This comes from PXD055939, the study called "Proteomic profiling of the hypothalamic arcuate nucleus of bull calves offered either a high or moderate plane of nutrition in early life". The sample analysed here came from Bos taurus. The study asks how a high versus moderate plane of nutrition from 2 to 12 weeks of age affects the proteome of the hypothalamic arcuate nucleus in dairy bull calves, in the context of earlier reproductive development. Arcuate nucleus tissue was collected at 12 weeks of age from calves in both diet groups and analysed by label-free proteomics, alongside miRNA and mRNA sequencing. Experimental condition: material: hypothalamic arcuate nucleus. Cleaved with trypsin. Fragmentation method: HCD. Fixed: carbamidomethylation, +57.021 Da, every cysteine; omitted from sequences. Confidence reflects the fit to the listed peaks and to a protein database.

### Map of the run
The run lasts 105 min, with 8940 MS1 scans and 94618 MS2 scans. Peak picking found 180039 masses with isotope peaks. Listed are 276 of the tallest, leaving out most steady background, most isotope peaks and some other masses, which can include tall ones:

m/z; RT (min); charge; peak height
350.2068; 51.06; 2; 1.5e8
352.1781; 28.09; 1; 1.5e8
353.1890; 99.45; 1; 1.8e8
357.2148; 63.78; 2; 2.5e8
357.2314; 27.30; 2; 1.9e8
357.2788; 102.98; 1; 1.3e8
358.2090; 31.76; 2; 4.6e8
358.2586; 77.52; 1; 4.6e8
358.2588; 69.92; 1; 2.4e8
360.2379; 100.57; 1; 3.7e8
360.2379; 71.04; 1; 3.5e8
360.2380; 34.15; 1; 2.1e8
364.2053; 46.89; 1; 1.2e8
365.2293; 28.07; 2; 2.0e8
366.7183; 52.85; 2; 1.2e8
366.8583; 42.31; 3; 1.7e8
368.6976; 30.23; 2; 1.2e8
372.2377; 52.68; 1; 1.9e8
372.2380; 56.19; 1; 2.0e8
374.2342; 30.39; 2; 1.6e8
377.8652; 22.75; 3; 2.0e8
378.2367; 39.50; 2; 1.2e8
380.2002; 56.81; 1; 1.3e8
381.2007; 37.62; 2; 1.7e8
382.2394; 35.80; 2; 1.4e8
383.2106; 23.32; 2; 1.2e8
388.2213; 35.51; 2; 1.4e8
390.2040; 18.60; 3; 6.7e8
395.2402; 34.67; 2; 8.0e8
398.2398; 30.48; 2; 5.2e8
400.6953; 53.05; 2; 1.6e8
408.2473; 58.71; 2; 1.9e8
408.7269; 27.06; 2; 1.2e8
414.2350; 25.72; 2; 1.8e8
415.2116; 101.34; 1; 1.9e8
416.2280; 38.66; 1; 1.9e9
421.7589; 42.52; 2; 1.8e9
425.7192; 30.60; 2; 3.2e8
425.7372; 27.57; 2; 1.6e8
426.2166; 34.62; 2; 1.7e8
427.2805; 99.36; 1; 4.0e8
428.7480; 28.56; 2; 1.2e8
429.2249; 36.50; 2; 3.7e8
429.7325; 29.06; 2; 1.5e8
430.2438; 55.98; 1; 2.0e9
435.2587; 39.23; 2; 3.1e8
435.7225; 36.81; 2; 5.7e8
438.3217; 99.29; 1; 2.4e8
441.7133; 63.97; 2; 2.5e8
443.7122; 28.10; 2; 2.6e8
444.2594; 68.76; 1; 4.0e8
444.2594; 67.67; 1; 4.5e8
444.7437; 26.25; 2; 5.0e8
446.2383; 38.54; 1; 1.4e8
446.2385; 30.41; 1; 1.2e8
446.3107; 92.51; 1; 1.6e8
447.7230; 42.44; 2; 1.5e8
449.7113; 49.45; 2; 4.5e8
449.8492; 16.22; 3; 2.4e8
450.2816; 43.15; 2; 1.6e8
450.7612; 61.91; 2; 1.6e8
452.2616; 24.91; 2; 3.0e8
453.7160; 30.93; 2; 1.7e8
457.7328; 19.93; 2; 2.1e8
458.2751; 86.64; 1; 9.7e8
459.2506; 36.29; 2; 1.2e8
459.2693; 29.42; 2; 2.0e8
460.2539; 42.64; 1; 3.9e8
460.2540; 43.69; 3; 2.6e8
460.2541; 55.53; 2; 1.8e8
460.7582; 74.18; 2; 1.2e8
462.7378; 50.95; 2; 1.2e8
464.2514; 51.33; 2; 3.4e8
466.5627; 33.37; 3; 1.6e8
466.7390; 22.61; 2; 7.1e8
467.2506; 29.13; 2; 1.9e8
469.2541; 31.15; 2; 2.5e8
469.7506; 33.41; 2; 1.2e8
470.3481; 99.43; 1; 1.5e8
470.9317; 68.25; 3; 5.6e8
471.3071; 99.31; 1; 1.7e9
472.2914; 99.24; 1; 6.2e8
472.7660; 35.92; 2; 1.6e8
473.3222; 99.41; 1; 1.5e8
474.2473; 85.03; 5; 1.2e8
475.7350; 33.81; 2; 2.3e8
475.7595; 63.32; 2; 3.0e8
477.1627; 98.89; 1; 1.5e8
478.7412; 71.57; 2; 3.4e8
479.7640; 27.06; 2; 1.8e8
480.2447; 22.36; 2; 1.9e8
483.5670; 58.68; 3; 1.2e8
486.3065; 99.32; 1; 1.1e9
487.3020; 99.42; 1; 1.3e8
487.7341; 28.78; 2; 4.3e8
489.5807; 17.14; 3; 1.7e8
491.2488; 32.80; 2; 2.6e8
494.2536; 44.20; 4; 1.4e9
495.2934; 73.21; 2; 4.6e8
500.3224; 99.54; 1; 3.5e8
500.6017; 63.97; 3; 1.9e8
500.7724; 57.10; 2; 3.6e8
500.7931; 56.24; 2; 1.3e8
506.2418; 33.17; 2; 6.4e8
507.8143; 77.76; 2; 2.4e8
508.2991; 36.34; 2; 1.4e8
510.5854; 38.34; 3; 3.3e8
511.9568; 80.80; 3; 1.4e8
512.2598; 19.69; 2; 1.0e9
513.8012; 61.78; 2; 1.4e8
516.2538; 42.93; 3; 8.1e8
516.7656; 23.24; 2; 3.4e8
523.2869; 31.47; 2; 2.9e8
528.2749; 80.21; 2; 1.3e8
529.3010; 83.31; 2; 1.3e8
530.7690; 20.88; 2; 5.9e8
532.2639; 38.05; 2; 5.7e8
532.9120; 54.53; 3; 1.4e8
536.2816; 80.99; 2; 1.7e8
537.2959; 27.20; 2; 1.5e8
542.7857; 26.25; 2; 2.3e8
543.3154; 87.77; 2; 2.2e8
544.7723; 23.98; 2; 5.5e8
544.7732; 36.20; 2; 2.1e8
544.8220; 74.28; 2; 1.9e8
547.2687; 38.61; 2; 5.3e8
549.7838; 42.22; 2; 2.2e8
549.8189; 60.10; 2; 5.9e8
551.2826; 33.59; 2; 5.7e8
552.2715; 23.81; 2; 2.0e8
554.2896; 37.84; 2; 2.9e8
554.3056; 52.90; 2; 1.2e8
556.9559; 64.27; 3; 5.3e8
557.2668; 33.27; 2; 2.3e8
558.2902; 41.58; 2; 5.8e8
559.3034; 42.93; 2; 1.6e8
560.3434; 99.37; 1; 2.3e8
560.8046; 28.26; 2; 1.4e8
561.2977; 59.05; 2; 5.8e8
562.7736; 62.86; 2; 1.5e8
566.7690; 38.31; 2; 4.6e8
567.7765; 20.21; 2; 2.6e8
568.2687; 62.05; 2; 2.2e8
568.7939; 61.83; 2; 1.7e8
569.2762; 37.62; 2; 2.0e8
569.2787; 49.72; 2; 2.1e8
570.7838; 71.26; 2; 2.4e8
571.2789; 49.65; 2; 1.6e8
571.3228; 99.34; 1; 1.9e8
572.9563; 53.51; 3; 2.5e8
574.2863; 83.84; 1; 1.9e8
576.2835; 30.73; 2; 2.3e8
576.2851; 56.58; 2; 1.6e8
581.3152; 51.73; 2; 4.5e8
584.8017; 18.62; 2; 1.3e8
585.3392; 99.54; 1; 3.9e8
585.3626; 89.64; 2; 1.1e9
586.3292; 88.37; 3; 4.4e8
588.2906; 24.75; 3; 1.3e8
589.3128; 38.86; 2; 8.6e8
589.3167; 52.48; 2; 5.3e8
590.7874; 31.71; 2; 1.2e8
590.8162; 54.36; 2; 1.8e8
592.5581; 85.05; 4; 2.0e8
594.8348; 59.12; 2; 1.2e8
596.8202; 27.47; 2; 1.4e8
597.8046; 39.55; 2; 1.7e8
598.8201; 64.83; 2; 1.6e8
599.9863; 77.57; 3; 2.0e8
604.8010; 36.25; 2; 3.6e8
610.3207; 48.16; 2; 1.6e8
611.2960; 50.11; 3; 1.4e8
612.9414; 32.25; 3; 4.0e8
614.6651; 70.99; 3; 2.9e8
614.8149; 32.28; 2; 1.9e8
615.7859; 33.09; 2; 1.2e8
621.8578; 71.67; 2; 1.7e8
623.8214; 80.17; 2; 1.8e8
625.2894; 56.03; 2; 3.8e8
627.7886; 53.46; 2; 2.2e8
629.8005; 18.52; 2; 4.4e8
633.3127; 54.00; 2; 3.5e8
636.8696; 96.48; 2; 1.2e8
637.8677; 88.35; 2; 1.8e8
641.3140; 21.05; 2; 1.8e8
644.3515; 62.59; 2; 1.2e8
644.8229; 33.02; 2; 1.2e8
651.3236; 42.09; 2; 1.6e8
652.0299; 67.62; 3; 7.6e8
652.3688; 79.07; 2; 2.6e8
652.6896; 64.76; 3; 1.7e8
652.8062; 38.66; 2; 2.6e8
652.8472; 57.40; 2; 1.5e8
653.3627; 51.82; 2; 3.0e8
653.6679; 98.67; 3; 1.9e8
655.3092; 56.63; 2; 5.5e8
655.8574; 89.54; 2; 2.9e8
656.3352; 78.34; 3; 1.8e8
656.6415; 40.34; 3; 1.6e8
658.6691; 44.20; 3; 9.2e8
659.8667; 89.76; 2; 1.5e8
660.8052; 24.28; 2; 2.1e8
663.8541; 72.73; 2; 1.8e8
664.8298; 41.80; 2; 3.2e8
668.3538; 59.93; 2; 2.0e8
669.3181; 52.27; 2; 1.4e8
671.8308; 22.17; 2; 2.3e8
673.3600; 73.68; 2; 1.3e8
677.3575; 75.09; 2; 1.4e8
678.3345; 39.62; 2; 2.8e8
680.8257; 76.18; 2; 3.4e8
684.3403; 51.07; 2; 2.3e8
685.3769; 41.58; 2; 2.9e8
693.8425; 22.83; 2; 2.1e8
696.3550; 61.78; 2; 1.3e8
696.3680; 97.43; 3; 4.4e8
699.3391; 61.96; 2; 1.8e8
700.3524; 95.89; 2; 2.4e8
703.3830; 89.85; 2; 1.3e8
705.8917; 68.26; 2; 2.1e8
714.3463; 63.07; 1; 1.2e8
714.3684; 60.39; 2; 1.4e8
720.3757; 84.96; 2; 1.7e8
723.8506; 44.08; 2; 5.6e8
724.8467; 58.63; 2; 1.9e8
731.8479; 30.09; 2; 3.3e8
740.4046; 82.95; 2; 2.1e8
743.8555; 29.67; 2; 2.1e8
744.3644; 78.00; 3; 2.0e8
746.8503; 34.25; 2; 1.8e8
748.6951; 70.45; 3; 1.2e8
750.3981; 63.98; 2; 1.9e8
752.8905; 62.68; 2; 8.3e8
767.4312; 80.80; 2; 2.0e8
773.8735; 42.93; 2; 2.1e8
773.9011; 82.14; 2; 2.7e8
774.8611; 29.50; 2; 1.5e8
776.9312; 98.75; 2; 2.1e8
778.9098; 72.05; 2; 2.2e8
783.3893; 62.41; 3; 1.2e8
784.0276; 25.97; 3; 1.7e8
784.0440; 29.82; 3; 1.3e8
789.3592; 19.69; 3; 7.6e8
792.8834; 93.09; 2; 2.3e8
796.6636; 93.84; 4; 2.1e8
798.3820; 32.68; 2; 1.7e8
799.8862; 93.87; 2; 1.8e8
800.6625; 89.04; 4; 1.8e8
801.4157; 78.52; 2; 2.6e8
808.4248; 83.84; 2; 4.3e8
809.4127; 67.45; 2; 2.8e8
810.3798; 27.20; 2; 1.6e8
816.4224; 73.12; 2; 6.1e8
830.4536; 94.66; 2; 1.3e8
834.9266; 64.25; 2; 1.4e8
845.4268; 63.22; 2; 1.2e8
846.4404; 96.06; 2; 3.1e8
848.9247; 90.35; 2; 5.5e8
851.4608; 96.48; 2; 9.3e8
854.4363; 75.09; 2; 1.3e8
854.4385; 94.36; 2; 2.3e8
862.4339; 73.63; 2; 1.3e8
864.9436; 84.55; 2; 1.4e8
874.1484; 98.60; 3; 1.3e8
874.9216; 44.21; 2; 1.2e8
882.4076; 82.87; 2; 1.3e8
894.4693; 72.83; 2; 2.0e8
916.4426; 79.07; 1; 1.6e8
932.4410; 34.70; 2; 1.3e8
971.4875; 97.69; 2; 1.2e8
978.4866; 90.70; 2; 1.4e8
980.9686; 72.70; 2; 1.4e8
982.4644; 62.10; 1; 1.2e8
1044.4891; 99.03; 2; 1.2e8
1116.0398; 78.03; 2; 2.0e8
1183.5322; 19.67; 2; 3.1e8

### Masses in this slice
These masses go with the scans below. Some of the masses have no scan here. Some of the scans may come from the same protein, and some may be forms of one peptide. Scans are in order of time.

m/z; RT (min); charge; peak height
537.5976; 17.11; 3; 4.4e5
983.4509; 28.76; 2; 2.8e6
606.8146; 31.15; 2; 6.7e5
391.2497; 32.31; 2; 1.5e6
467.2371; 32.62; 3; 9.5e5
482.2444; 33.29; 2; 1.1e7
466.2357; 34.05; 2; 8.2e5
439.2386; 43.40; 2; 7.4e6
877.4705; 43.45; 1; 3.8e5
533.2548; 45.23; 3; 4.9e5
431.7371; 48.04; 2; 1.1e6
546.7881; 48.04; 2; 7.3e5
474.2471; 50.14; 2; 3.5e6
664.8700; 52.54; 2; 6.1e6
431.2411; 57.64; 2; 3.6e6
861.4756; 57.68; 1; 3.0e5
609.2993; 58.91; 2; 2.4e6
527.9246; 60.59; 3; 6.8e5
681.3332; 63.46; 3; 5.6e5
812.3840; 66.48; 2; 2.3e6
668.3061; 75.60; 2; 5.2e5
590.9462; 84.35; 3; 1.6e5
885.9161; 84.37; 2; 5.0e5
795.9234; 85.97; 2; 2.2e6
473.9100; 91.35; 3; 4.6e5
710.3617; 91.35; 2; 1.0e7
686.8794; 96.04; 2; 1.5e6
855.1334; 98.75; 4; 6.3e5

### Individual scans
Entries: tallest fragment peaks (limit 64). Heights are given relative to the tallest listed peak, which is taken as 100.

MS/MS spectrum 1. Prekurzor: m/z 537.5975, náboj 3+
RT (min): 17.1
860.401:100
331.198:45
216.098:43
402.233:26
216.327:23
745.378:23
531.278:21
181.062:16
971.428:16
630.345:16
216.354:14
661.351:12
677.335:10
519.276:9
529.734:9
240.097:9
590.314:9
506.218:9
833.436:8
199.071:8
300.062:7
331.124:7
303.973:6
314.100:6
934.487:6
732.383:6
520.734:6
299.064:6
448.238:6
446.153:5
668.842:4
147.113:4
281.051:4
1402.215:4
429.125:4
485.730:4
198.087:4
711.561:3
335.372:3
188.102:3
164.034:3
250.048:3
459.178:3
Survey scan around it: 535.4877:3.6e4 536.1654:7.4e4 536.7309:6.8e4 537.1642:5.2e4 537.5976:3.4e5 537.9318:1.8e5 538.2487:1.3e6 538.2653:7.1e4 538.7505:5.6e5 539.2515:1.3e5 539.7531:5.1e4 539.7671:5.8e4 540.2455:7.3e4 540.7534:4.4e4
What it could be: {"EQGPQHTTAAAATAEK": "probable"}
Peak assignments: {"147.113": "y1", "240.097": "b2-H2O", "448.238": "y4", "519.276": "y5", "590.314": "y6", "661.351": "y7", "677.335": "y14++", "732.383": "y8", "833.436": "y9", "934.487": "y10"}

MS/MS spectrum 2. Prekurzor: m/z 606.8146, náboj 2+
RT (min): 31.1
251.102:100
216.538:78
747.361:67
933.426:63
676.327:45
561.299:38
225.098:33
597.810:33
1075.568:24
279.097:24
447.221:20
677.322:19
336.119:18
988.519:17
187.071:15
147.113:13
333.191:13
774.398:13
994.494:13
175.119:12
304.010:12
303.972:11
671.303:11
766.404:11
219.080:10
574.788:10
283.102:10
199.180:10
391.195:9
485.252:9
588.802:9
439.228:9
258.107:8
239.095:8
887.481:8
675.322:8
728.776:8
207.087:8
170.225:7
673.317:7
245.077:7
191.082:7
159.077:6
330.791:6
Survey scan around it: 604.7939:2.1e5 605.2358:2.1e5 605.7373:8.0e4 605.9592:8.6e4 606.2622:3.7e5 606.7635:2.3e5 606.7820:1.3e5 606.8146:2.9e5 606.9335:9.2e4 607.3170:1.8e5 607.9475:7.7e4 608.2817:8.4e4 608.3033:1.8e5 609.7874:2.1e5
What it could be: {"HSTIVLDANDK": "confident"}
Peak assignments: {"147.113": "y1", "207.087": "b2-H2O", "225.098": "b2", "439.228": "b4", "447.221": "y4", "597.810": "parent-H2O++", "675.322": "y6", "766.404": "b7", "774.398": "y7", "887.481": "y8", "988.519": "y9", "1075.568": "y10"}
Likely also present: DYGEADGLSER, 2+, precursor 606.26. Ions: y1 175.119, b2 279.097, b3 336.119, y3 391.195, y5 561.299, y6 676.327, y7 747.361, y9 933.426

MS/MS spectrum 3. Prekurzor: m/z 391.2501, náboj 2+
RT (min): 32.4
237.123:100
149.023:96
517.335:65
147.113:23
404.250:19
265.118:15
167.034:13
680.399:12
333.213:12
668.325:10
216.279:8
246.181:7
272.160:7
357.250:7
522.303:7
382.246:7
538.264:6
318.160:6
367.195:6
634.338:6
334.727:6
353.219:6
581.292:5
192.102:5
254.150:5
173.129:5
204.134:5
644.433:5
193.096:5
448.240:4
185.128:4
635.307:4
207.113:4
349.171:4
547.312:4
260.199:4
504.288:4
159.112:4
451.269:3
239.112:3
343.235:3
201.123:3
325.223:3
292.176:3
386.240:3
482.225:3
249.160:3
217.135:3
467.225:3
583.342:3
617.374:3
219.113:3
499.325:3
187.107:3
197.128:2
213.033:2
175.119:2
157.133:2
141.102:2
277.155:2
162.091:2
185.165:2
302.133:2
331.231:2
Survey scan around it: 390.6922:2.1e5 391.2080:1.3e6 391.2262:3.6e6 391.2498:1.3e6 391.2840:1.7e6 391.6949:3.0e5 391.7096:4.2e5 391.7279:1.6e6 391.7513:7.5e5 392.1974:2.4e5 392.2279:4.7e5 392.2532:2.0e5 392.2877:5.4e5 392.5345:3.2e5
What it could be: {"HTLVALK": "likely", "HLLSALK": "unlikely"}
Peak assignments for the first candidate: {"147.113": "y1", "217.135": "b4-H2O++", "239.112": "b2", "260.199": "y2", "331.231": "y3", "382.246": "parent-H2O++", "451.269": "b4", "504.288": "b5-H2O", "522.303": "b5", "617.374": "b6-H2O", "644.433": "y6"}
Likely also present: TYLASVK, 2+, precursor 391.23. Ions: y2 246.181, b2 265.118, y3 333.213, y4 404.250, y5 517.335, y6 680.399

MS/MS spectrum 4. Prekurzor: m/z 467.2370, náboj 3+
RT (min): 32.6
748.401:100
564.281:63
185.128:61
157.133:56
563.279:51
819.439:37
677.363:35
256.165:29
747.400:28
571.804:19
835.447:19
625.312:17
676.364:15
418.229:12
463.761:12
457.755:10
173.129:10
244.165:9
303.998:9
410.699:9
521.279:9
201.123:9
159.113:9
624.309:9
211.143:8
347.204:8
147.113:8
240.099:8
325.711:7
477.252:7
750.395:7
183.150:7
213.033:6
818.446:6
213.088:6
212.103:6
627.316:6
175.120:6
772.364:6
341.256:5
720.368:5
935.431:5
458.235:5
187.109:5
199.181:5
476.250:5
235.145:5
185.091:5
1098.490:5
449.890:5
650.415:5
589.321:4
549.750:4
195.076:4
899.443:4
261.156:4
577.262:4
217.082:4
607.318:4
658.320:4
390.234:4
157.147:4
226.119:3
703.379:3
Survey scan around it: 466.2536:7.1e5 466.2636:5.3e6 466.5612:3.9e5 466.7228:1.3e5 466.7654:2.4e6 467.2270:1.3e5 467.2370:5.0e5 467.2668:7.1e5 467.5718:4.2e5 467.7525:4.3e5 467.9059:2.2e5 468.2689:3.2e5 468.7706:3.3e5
What it could be: {"EQTDFEHRIPK": "confident"}
Peak assignments: {"147.113": "y1", "240.099": "b2-H2O", "244.165": "y2", "325.711": "y5++", "390.234": "y6++", "463.761": "y7++", "521.279": "y8++", "563.279": "y9-NH3++", "571.804": "y9++", "627.316": "y10-NH3++", "650.415": "y5"}
Likely also present: ISVYYNEASSHK, 3+, precursor 466.56. Ions: b2 201.123, y4 458.235, y6 658.320, y7 772.364, y8 935.431, y9 1098.490

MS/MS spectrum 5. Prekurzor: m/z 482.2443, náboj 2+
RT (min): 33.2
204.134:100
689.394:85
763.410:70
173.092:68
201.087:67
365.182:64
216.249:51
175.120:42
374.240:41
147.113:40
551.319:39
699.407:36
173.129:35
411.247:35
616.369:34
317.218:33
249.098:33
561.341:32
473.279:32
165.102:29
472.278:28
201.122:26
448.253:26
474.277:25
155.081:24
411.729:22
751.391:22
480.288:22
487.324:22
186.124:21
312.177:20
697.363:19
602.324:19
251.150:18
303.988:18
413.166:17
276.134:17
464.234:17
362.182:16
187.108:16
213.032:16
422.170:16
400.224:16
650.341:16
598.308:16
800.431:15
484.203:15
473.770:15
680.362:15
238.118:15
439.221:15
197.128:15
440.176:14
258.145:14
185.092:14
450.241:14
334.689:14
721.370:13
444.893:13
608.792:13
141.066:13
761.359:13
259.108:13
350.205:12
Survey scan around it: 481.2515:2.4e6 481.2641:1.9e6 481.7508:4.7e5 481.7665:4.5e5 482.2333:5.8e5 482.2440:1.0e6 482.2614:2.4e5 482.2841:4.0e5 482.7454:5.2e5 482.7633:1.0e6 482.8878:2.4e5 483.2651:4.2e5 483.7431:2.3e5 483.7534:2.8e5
What it could be: {"AEM[Oxidation]ELGLGK": "confident"}
Peak assignments: {"147.113": "y1", "173.092": "a2", "186.124": "y2-H2O", "187.108": "y2-NH3", "201.087": "b2", "204.134": "y2", "317.218": "y3", "374.240": "y4", "413.166": "b4-CH4SO", "487.324": "y5", "616.369": "y6", "699.407": "y7-CH4SO", "763.410": "y7"}

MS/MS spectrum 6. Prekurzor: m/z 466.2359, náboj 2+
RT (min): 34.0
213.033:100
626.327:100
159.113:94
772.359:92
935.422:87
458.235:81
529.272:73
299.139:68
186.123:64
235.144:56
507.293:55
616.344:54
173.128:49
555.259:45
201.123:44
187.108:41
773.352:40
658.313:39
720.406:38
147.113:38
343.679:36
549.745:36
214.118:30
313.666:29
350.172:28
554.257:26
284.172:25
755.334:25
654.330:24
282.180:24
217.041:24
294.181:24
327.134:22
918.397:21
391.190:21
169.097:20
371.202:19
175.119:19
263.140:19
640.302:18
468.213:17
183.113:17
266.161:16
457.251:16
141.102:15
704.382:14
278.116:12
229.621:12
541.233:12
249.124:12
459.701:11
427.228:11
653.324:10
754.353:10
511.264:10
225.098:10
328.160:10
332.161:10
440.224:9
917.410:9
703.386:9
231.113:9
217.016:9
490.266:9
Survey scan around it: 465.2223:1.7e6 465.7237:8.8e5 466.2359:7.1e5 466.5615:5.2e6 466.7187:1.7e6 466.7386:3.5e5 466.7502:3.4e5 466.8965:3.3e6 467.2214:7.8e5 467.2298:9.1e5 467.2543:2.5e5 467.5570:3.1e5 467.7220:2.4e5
What it could be: {"TGFPAPGER": "confident"}
Peak assignments: {"175.119": "y1", "229.621": "y4++", "313.666": "y6++", "440.224": "y4-H2O", "458.235": "y4", "511.264": "y5-H2O", "529.272": "y5", "626.327": "y6"}
Likely also present: ISVYYNEASSHK, 3+, precursor 466.56. Ions: y1 147.113, b2 201.123, y2 284.172, y3 371.202, y6 658.313, y7 772.359, y8 935.422

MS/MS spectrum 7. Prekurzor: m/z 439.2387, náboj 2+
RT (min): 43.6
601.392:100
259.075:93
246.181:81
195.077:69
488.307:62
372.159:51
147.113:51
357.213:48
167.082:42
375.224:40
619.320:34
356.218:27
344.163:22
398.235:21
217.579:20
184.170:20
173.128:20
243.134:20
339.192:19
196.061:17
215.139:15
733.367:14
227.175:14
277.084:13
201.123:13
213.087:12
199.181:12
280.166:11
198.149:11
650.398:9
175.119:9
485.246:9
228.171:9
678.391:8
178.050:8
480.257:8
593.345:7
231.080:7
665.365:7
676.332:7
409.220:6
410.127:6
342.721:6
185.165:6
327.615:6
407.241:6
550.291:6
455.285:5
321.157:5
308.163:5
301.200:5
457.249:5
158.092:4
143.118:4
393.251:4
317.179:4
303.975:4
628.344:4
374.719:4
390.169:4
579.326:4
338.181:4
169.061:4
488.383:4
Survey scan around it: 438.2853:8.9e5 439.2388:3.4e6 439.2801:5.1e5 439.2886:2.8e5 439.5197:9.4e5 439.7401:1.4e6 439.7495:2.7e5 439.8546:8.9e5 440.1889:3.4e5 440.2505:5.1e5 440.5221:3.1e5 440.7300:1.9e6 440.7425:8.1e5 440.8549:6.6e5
What it could be: {"EM[Oxidation]LLEVK": "confident"}
Peak assignments: {"147.113": "y1", "199.181": "int. LL-CO", "213.087": "b2-CH4SO", "215.139": "int. LE-CO", "227.175": "int. LL", "228.171": "y2-H2O", "243.134": "int. LE", "246.181": "y2", "259.075": "b2-H2O", "277.084": "b2", "301.200": "y5++", "342.721": "y6-CH4SO++", "356.218": "int. LLE", "357.213": "y3-H2O", "372.159": "b3-H2O", "374.719": "y6++", "375.224": "y3", "390.169": "b3", "407.241": "parent-CH4SO++", "455.285": "int. LLEV", "485.246": "b4-H2O", "488.307": "y4", "601.392": "y5"}

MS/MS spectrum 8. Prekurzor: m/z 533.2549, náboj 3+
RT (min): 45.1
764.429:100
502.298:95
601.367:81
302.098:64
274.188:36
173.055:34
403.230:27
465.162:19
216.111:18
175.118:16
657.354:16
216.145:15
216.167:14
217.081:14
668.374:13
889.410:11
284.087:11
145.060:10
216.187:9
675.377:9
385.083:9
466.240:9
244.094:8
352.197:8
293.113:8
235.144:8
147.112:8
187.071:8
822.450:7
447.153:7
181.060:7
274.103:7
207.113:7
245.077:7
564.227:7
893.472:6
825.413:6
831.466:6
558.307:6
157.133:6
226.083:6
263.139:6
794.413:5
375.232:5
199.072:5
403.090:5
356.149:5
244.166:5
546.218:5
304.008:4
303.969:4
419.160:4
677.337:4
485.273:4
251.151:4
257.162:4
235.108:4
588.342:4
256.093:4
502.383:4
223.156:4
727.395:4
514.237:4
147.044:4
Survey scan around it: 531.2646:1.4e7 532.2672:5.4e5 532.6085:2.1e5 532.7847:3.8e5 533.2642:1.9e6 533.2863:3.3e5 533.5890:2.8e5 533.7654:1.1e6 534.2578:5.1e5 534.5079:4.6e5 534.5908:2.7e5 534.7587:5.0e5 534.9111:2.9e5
What it could be: {"DETIHIPTM[Oxidation]ENGPK": "possible"}
Peak assignments: {"147.112": "y1", "217.081": "a2", "244.166": "y2", "245.077": "b2", "677.337": "y12++", "825.413": "y8-CH4SO", "889.410": "y8"}
Likely also present: DGEYVVEVR, 2+, precursor 533.26. Ions: b2 173.055, y1 175.118, y2 274.188, b3 302.098, y3 403.230, b4 465.162, y4 502.298, b5 564.227, y5 601.367, y6 764.429, y7 893.472

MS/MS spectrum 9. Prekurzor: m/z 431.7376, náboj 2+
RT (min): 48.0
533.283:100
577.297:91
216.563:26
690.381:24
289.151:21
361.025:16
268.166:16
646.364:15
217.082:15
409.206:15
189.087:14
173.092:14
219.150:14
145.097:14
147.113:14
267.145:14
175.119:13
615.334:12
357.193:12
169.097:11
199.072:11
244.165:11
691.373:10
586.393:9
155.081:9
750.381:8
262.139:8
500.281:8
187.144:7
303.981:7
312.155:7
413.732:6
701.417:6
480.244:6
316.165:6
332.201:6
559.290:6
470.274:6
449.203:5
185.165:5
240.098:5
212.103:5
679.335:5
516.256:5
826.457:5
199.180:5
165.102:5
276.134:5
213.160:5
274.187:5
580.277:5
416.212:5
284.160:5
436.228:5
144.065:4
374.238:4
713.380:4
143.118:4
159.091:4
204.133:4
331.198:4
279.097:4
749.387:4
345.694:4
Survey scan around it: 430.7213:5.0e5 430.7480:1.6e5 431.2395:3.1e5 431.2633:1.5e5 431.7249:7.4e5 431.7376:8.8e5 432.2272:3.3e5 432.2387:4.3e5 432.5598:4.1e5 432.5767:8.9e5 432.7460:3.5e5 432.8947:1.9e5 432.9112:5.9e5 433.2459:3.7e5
What it could be: {"ATLPAFDK": "confident"}
Peak assignments: {"145.097": "a2", "147.113": "y1", "155.081": "b2-H2O", "173.092": "b2", "262.139": "y2", "268.166": "b3-H2O", "289.151": "y5++", "316.165": "int. PAF", "345.694": "y6++", "409.206": "y3", "480.244": "y4", "559.290": "y5-H2O", "577.297": "y5", "690.381": "y6"}

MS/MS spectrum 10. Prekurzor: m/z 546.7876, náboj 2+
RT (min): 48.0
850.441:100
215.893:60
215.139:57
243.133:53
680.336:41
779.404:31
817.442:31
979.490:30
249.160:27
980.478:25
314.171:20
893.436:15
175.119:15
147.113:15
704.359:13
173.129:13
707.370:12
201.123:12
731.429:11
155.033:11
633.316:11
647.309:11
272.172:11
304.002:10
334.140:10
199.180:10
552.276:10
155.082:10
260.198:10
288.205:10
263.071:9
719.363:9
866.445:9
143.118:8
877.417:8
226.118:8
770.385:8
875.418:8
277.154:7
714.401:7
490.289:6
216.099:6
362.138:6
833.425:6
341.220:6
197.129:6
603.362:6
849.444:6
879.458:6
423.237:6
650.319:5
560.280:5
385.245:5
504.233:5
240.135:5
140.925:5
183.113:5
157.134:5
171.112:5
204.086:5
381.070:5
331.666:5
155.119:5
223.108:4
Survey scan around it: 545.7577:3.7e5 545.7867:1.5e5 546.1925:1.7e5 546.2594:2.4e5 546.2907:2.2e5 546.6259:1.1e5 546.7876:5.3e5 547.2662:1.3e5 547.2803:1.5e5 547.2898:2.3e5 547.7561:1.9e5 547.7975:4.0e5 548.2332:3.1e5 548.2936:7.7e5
What it could be: {"IEAVQEFTR": "confident"}
Peak assignments: {"143.118": "int. AV-CO", "171.112": "int. AV", "175.119": "y1", "215.139": "a2", "243.133": "b2", "314.171": "b3", "331.666": "y5-H2O++", "423.237": "y3", "552.276": "y4", "680.336": "y5", "779.404": "y6", "850.441": "y7", "979.490": "y8"}

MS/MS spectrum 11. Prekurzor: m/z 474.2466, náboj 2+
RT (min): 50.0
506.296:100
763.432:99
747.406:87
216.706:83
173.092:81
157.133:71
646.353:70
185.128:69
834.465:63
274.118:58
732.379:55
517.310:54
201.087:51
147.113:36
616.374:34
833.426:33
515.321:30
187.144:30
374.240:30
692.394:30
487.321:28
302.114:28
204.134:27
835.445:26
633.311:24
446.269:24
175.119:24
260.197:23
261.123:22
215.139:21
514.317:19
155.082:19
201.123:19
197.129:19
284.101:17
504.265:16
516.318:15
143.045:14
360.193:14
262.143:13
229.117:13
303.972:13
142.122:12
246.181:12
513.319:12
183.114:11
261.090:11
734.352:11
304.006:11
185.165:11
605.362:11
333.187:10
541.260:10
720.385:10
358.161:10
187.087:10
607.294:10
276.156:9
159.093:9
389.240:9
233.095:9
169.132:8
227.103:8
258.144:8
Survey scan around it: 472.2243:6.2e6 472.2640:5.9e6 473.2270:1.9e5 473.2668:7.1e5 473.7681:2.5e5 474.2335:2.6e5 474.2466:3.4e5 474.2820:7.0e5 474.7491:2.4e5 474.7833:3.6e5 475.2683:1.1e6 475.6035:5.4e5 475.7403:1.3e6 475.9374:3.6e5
Against scan 5, this peptide measures about 16.00 Da lighter. Shared peaks include scan 5's b2, y1, y2, y4 and y5. Shifted by that mass: that scan's y7 to 747.406.
What it could be: {"AEMELGLGK": "confident"}
Peak assignments: {"147.113": "y1", "173.092": "a2", "201.087": "b2", "204.134": "y2", "374.240": "y4", "487.321": "y5", "747.406": "y7"}
Likely also present: LAASVPYVK, 2+, precursor 474.28. Ions: b2 185.128, y2 246.181, y4 506.296, y5 605.362, y6 692.394, y7 763.432, y8 834.465

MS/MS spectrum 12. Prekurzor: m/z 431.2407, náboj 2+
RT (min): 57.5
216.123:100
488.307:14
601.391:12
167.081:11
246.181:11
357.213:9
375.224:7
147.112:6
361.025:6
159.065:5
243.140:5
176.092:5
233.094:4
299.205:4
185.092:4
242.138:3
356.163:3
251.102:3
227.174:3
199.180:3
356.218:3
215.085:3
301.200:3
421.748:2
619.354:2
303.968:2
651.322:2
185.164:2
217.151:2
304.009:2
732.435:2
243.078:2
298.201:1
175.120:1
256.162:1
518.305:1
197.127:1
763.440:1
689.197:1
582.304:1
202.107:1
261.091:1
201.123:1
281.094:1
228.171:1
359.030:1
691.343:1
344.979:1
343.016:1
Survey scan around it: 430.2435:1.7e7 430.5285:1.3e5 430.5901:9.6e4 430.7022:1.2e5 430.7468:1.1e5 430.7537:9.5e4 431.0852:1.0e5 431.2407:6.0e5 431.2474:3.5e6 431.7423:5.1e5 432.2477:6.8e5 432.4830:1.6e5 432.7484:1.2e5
Compared with scan 7, the neutral mass is about 16.00 Da lighter. The peaks in common include that scan's y1, y2, y3, y4, y5 and y5++. Shifted by that mass: scan 7's b2 to 261.091.
What it could be: {"EMLLEVK": "confident"}
Peak assignments: {"147.112": "y1", "228.171": "y2-H2O", "233.094": "a2", "243.078": "b2-H2O", "246.181": "y2", "261.091": "b2", "301.200": "y5++", "356.163": "b3-H2O", "356.218": "int. LLE", "357.213": "y3-H2O", "375.224": "y3", "488.307": "y4", "601.391": "y5", "732.435": "y6"}

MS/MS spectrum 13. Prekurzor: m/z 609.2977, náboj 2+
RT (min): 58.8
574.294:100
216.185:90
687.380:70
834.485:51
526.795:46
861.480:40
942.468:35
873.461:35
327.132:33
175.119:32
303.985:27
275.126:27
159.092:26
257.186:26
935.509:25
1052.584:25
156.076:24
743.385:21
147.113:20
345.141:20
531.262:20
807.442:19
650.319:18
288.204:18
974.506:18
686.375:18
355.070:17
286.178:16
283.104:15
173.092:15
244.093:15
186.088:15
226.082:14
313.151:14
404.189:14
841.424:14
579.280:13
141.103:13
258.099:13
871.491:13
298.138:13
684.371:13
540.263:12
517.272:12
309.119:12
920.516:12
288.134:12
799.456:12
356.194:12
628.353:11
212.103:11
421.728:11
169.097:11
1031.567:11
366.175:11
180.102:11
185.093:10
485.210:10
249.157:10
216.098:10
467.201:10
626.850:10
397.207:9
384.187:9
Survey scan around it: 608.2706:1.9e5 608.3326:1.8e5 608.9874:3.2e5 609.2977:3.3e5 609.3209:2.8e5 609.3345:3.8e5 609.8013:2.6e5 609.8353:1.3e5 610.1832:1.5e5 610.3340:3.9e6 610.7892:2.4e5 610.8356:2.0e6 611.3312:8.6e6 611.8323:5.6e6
What it could be: {"ENTWIGLNDR": "confident"}
Peak assignments: {"159.092": "imm(W)", "175.119": "y1", "216.098": "a2", "226.082": "b2-H2O", "244.093": "b2", "327.132": "b3-H2O", "345.141": "b3", "404.189": "y3", "517.272": "y4", "574.294": "y5", "687.380": "y6", "873.461": "y7", "974.506": "y8"}

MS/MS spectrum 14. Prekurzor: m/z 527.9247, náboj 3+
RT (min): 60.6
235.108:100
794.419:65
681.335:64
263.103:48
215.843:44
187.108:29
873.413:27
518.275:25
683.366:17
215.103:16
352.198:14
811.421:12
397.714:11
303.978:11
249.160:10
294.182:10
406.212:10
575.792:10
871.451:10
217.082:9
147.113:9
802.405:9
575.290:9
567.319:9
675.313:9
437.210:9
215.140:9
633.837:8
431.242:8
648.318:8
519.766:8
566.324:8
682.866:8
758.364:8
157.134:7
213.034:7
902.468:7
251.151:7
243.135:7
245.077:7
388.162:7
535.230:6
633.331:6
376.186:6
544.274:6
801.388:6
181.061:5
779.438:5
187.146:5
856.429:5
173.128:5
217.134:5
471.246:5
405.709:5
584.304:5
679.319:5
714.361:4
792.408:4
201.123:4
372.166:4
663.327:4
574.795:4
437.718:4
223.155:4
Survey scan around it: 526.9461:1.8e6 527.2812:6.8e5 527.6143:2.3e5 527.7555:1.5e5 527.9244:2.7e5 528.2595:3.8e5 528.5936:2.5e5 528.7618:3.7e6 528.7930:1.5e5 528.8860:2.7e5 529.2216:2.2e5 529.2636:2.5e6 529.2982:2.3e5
What it could be: {"DETIHIPTMENGPK": "probable"}
Peak assignments: {"147.113": "y1", "217.082": "a2", "245.077": "b2", "437.210": "y8++", "544.274": "y5", "675.313": "y6", "873.413": "y8"}

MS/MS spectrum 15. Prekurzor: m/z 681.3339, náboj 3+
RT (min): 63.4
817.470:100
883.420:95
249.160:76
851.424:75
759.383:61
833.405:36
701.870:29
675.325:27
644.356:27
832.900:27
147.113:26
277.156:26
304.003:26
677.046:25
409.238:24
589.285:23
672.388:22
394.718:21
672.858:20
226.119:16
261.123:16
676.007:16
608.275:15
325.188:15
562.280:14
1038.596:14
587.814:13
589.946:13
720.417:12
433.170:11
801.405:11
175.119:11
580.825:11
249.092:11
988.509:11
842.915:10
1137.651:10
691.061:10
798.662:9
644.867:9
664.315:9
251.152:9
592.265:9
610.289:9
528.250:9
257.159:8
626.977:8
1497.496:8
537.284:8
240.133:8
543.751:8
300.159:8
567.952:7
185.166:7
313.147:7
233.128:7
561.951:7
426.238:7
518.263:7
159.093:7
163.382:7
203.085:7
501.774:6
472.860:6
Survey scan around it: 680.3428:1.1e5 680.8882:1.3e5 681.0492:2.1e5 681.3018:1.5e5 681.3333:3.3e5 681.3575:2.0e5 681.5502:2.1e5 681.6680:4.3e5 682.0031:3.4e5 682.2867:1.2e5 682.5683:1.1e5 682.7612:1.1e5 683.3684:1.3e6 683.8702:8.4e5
What it could be: {"YLTM[Oxidation]DDLTTAVEENRVR": "confident"}
Peak assignments: {"175.119": "y1", "249.160": "a2", "257.159": "y2-NH3", "277.156": "b2", "587.814": "y10++", "589.285": "y15+++", "626.977": "y16+++", "644.356": "y11++", "675.325": "parent-H2O+++", "701.870": "y12++", "759.383": "y13++", "832.900": "y14++", "833.405": "y14++ 13C", "851.424": "y15-CH4SO++", "883.420": "y15++"}

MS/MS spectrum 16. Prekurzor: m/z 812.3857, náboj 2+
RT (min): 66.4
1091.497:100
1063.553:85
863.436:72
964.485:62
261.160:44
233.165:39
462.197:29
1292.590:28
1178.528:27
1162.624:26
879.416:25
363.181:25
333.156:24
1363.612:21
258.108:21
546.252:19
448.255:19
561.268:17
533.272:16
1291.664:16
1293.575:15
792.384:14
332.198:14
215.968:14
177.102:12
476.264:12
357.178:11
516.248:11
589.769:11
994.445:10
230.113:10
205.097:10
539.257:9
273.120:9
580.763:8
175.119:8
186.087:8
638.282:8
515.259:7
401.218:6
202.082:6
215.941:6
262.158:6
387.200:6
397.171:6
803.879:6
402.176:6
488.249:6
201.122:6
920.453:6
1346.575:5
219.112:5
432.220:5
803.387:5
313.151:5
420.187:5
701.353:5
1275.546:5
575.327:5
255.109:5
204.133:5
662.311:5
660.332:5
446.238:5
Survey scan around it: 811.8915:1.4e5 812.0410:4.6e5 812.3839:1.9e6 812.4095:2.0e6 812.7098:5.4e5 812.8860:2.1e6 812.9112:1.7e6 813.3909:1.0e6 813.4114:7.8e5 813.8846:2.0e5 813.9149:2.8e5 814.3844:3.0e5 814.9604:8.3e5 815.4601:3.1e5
What it could be: {"IFANSPDSGCVLGMR": "confident"}
Peak assignments: {"175.119": "y1", "186.087": "int. AN", "202.082": "int. NS", "219.112": "int. FA", "233.165": "a2", "255.109": "int. ANS-H2O", "261.160": "b2", "273.120": "int. ANS", "332.198": "b3", "363.181": "y3", "420.187": "int. FANS", "446.238": "b4", "476.264": "y4", "515.259": "b5-H2O", "516.248": "b5-NH3", "533.272": "b5", "546.252": "y10++", "580.763": "y11-H2O++", "589.769": "y11++", "638.282": "y12-NH3++", "792.384": "y7", "803.387": "parent-H2O++", "879.416": "y8", "994.445": "y9", "1091.497": "y10", "1178.528": "y11", "1275.546": "y12-NH3", "1346.575": "y13-NH3", "1363.612": "y13"}
Likely also present: GFQEVVTPNIYNSR, 2+, precursor 812.41. Ions: b2 205.097, b3 333.156, b4 462.197, y4 539.257, b5 561.268, b6 660.332, y7 863.436, y8 964.485, y9 1063.553, y10 1162.624, y11 1291.664

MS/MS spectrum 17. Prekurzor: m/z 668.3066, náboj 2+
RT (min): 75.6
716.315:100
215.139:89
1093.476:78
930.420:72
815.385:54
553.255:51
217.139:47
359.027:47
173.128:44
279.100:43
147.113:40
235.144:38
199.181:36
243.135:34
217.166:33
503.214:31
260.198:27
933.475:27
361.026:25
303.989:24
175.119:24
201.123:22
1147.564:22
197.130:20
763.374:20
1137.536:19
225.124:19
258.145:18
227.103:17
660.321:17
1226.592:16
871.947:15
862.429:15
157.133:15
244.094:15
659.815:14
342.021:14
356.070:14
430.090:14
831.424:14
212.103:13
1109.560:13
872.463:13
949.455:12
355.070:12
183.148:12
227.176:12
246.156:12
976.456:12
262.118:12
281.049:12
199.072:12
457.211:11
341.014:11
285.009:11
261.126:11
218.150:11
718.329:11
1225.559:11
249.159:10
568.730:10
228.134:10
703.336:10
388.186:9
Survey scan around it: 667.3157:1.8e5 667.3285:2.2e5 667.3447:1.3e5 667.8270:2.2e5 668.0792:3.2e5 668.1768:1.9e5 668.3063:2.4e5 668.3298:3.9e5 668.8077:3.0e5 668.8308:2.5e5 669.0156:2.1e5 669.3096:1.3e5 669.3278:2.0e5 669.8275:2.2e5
What it could be: {"ELYDVYCFAR": "confident"}
Peak assignments: {"175.119": "y1", "215.139": "a2", "225.124": "b2-H2O", "243.135": "b2", "246.156": "y2", "388.186": "b3-H2O", "503.214": "b4-H2O", "553.255": "y4", "716.315": "y5", "815.385": "y6", "930.420": "y7", "1093.476": "y8"}

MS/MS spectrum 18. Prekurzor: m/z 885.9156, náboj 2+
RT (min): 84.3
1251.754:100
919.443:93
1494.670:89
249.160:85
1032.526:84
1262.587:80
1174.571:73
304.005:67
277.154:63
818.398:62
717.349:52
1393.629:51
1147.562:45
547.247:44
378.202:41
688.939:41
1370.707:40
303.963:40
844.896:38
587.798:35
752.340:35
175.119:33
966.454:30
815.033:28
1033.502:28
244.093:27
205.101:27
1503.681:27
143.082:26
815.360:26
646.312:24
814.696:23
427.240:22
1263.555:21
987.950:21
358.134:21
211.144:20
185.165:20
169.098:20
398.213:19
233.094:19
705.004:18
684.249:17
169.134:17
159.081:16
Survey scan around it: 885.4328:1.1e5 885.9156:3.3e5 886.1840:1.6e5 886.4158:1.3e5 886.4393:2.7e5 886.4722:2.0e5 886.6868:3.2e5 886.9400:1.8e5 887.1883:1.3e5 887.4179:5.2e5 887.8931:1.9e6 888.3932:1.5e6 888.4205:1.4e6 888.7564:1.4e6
What it could be: {"YLTMDDLTTAVEENR": "confident"}
Peak assignments: {"175.119": "y1", "205.101": "int. TM-CO", "233.094": "int. TM", "244.093": "int. EN", "249.160": "a2", "277.154": "b2", "378.202": "b3", "547.247": "y4", "646.312": "y5", "717.349": "y6", "818.398": "y7", "919.443": "y8", "1032.526": "y9", "1147.562": "y10", "1262.587": "y11", "1393.629": "y12", "1494.670": "y13"}

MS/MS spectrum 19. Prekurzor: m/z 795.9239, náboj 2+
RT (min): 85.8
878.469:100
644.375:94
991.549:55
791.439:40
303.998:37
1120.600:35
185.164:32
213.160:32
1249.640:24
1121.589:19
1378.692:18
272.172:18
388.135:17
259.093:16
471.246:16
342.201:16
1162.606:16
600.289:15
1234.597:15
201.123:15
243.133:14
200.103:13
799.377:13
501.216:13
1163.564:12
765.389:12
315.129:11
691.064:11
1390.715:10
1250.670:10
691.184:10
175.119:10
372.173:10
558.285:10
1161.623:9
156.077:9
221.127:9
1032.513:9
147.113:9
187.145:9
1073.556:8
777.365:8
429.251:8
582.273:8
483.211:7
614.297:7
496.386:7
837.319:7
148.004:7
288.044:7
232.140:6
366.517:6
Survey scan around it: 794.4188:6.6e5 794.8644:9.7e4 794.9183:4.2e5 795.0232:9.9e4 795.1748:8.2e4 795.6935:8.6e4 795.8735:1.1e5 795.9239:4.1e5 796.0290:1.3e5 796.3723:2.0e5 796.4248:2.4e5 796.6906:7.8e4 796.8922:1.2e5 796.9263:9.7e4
What it could be: {"VLEEEISFPLTTGR": "confident"}
Peak assignments: {"175.119": "y1", "185.164": "a2", "201.123": "int. IS", "213.160": "b2", "232.140": "y2", "243.133": "int. LE", "259.093": "int. EE", "342.201": "b3", "388.135": "int. EEE", "471.246": "b4", "501.216": "int. LEEE", "582.273": "b5-H2O", "600.289": "b5", "644.375": "y6", "791.439": "y7", "878.469": "y8", "991.549": "y9", "1120.600": "y10", "1249.640": "y11", "1378.692": "y12"}

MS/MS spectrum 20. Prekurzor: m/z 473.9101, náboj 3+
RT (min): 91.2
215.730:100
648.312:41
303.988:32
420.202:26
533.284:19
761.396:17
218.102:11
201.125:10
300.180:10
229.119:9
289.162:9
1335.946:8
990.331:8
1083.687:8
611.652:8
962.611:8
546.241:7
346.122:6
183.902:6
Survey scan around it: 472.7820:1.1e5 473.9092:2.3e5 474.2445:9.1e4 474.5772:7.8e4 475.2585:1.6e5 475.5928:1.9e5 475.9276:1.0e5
What it could be: {"LSDETLLDIMNR": "confident"}
Peak assignments: {"201.125": "b2", "289.162": "y2", "346.122": "int. DET", "420.202": "y3", "533.284": "y4", "546.241": "b5", "648.312": "y5", "761.396": "y6"}

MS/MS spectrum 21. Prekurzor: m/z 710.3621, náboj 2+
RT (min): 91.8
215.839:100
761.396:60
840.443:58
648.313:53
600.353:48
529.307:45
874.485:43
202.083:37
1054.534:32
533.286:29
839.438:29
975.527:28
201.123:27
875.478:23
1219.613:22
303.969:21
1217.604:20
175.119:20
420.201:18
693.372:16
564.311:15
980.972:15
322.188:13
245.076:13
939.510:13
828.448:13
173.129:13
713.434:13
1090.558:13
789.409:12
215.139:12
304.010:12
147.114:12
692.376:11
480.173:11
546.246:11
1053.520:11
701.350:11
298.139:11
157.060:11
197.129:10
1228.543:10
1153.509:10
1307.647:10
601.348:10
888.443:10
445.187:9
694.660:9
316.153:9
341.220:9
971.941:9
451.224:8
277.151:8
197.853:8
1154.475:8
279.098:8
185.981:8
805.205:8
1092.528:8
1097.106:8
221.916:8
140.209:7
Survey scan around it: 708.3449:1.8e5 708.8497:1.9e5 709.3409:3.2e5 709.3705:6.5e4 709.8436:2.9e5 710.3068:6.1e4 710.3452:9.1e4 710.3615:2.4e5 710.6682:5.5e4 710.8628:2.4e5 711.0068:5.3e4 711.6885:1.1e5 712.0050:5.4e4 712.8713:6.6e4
Same neutral mass as scan 20, at another charge. Shared peaks include scan 20's b2, y3, y4, y5 and y6.
What it could be: {"LSDETLLDIMNR": "confident"}
Peak assignments: {"173.129": "a2", "175.119": "y1", "201.123": "b2", "298.139": "b3-H2O", "316.153": "b3", "420.201": "y3", "445.187": "b4", "533.286": "y4", "648.313": "y5", "701.350": "parent-H2O++", "761.396": "y6", "874.485": "y7", "975.527": "y8"}
Likely also present: SNYDVFQLEFR, 2+, precursor 709.34. Ions: b2 202.083, y2 322.188, b4 480.173, y4 564.311, y5 692.376, y6 839.438

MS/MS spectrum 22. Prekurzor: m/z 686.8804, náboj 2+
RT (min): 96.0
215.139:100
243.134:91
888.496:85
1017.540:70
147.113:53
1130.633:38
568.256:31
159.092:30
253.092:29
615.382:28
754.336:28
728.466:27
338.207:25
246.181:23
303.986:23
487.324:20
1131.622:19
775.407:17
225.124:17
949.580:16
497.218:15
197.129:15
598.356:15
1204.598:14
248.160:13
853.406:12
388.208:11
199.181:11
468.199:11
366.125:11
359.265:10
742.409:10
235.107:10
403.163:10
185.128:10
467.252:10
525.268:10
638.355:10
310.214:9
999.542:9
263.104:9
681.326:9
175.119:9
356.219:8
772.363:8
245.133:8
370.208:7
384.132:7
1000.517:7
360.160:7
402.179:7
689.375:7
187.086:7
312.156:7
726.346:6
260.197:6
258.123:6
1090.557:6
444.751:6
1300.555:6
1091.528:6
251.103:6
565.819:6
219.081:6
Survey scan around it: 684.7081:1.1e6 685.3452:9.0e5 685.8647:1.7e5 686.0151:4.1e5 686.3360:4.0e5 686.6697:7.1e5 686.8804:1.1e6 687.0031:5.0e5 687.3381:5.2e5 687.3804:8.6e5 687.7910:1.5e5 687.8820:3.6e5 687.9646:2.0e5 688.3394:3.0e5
What it could be: {"ELLECIQQLVK": "confident"}
Peak assignments: {"147.113": "y1", "215.139": "a2", "225.124": "b2-H2O", "243.134": "b2", "246.181": "y2", "338.207": "b3-H2O", "356.219": "b3", "359.265": "y3", "370.208": "int. IQQ", "402.179": "int. CIQ", "403.163": "int. LEC", "444.751": "y7++", "467.252": "b4-H2O", "487.324": "y4", "565.819": "y9++", "598.356": "y5-NH3", "615.382": "y5", "728.466": "y6", "888.496": "y7", "1000.517": "y8-NH3", "1017.540": "y8", "1130.633": "y9"}
Likely also present: HDMLAWVNDSLHLNYTK, 3+, precursor 686.33. Ions: y2 248.160, b2 253.092, b3 384.132, b4 497.218, y4 525.268, b5 568.256, y5 638.355, b6 754.336, y6 775.407, b7 853.406, y9 1090.557, y10 1204.598

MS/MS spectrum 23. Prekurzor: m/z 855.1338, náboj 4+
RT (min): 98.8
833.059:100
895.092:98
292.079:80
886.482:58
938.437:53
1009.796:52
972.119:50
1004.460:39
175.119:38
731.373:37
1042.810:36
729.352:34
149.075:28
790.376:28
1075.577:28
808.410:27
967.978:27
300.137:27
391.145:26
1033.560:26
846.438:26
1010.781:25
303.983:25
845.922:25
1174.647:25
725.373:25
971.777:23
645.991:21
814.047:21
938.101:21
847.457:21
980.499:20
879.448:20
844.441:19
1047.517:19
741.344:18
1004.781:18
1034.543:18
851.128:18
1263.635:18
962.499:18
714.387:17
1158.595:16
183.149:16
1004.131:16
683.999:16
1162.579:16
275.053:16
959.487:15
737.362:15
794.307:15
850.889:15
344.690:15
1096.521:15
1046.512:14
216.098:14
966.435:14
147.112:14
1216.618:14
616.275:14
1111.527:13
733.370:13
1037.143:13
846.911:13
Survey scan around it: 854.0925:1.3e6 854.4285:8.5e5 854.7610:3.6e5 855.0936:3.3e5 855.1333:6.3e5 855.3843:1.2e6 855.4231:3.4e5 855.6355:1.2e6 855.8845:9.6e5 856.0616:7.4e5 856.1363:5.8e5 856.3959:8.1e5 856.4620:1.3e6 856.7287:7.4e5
What it could be: {"MCVNTEWGAFGDDGALEDIRTEFDREIDR": "confident"}
Peak assignments: {"175.119": "y1", "292.079": "b2", "344.690": "y5++", "391.145": "b3", "683.999": "y17+++", "725.373": "y11++", "741.344": "y19+++", "790.376": "y20+++", "814.047": "y21+++", "833.059": "y22+++", "850.889": "parent-NH3++++", "895.092": "y23+++", "938.101": "y24+++", "938.437": "y24+++ 13C", "959.487": "y16-NH3++", "967.978": "y16++", "971.777": "y25+++", "972.119": "y25+++ 13C", "1009.796": "y26+++", "1042.810": "y27+++", "1111.527": "y19++"}

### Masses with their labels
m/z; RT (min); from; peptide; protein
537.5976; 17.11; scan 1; EQGPQHTTAAAATAEK; NCAN
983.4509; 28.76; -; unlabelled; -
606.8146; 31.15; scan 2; HSTIVLDANDK; ARHGAP12
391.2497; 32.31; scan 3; HTLVALK (uncertain); PDE2A, if the peptide is right
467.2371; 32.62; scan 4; EQTDFEHRIPK; PFKM
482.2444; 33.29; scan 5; AEM[Oxidation]ELGLGK; HK1
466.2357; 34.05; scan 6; TGFPAPGER; NCAN
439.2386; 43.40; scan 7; EM[Oxidation]LLEVK; HK1
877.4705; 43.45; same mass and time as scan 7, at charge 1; EM[Oxidation]LLEVK; HK1
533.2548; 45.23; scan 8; DETIHIPTM[Oxidation]ENGPK (only a guess); BCAT1, if the peptide is right
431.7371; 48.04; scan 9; ATLPAFDK; BCAT1
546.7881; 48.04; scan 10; IEAVQEFTR; DENND10
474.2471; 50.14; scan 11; AEMELGLGK; HK1
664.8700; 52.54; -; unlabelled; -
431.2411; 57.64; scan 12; EMLLEVK; HK1
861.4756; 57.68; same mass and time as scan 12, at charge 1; EMLLEVK; HK1
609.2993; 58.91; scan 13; ENTWIGLNDR; NCAN
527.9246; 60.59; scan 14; DETIHIPTMENGPK; BCAT1
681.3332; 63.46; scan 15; YLTM[Oxidation]DDLTTAVEENRVR; BCAT1
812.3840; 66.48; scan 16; IFANSPDSGCVLGMR; PFKM
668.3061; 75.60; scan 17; ELYDVYCFAR; NCAN
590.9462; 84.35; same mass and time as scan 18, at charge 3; YLTMDDLTTAVEENR; BCAT1
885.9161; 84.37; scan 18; YLTMDDLTTAVEENR; BCAT1
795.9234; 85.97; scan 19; VLEEEISFPLTTGR; PDE2A
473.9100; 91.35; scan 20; LSDETLLDIMNR; HK1
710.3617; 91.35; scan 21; LSDETLLDIMNR; HK1
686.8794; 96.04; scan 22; ELLECIQQLVK; BCAT1
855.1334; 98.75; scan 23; MCVNTEWGAFGDDGALEDIRTEFDREIDR; HK1

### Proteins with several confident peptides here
- Scans 1, 6, 13 and 17: 4 peptides of Neurocan core protein (NCAN, F1N2Y8). These scans cover residues 23-38, 250-259, 345-353 and 1167-1176 of its 1347 residues.
- Scans 4 and 16: 2 peptides of ATP-dependent 6-phosphofructokinase, muscle type (PFKM, Q0IIG5). These scans cover residues 699-713 and 727-737 of its 779 residues.
- Scans 5, 7, 11, 12, 20, 21 and 23: 4 peptides of hexokinase (HK1, A0A3Q1M0F0). These scans cover residues 109-120, 333-361, 560-566 and 571-579 of its 995 residues.
- Scans 9, 14, 15, 18 and 22: 5 peptides of Branched-chain-amino-acid aminotransferase (BCAT1, A0AAA9SX45). These scans cover residues 197-204, 206-216, 380-396 and 417-430 of its 456 residues. Scan 8 may belong here too.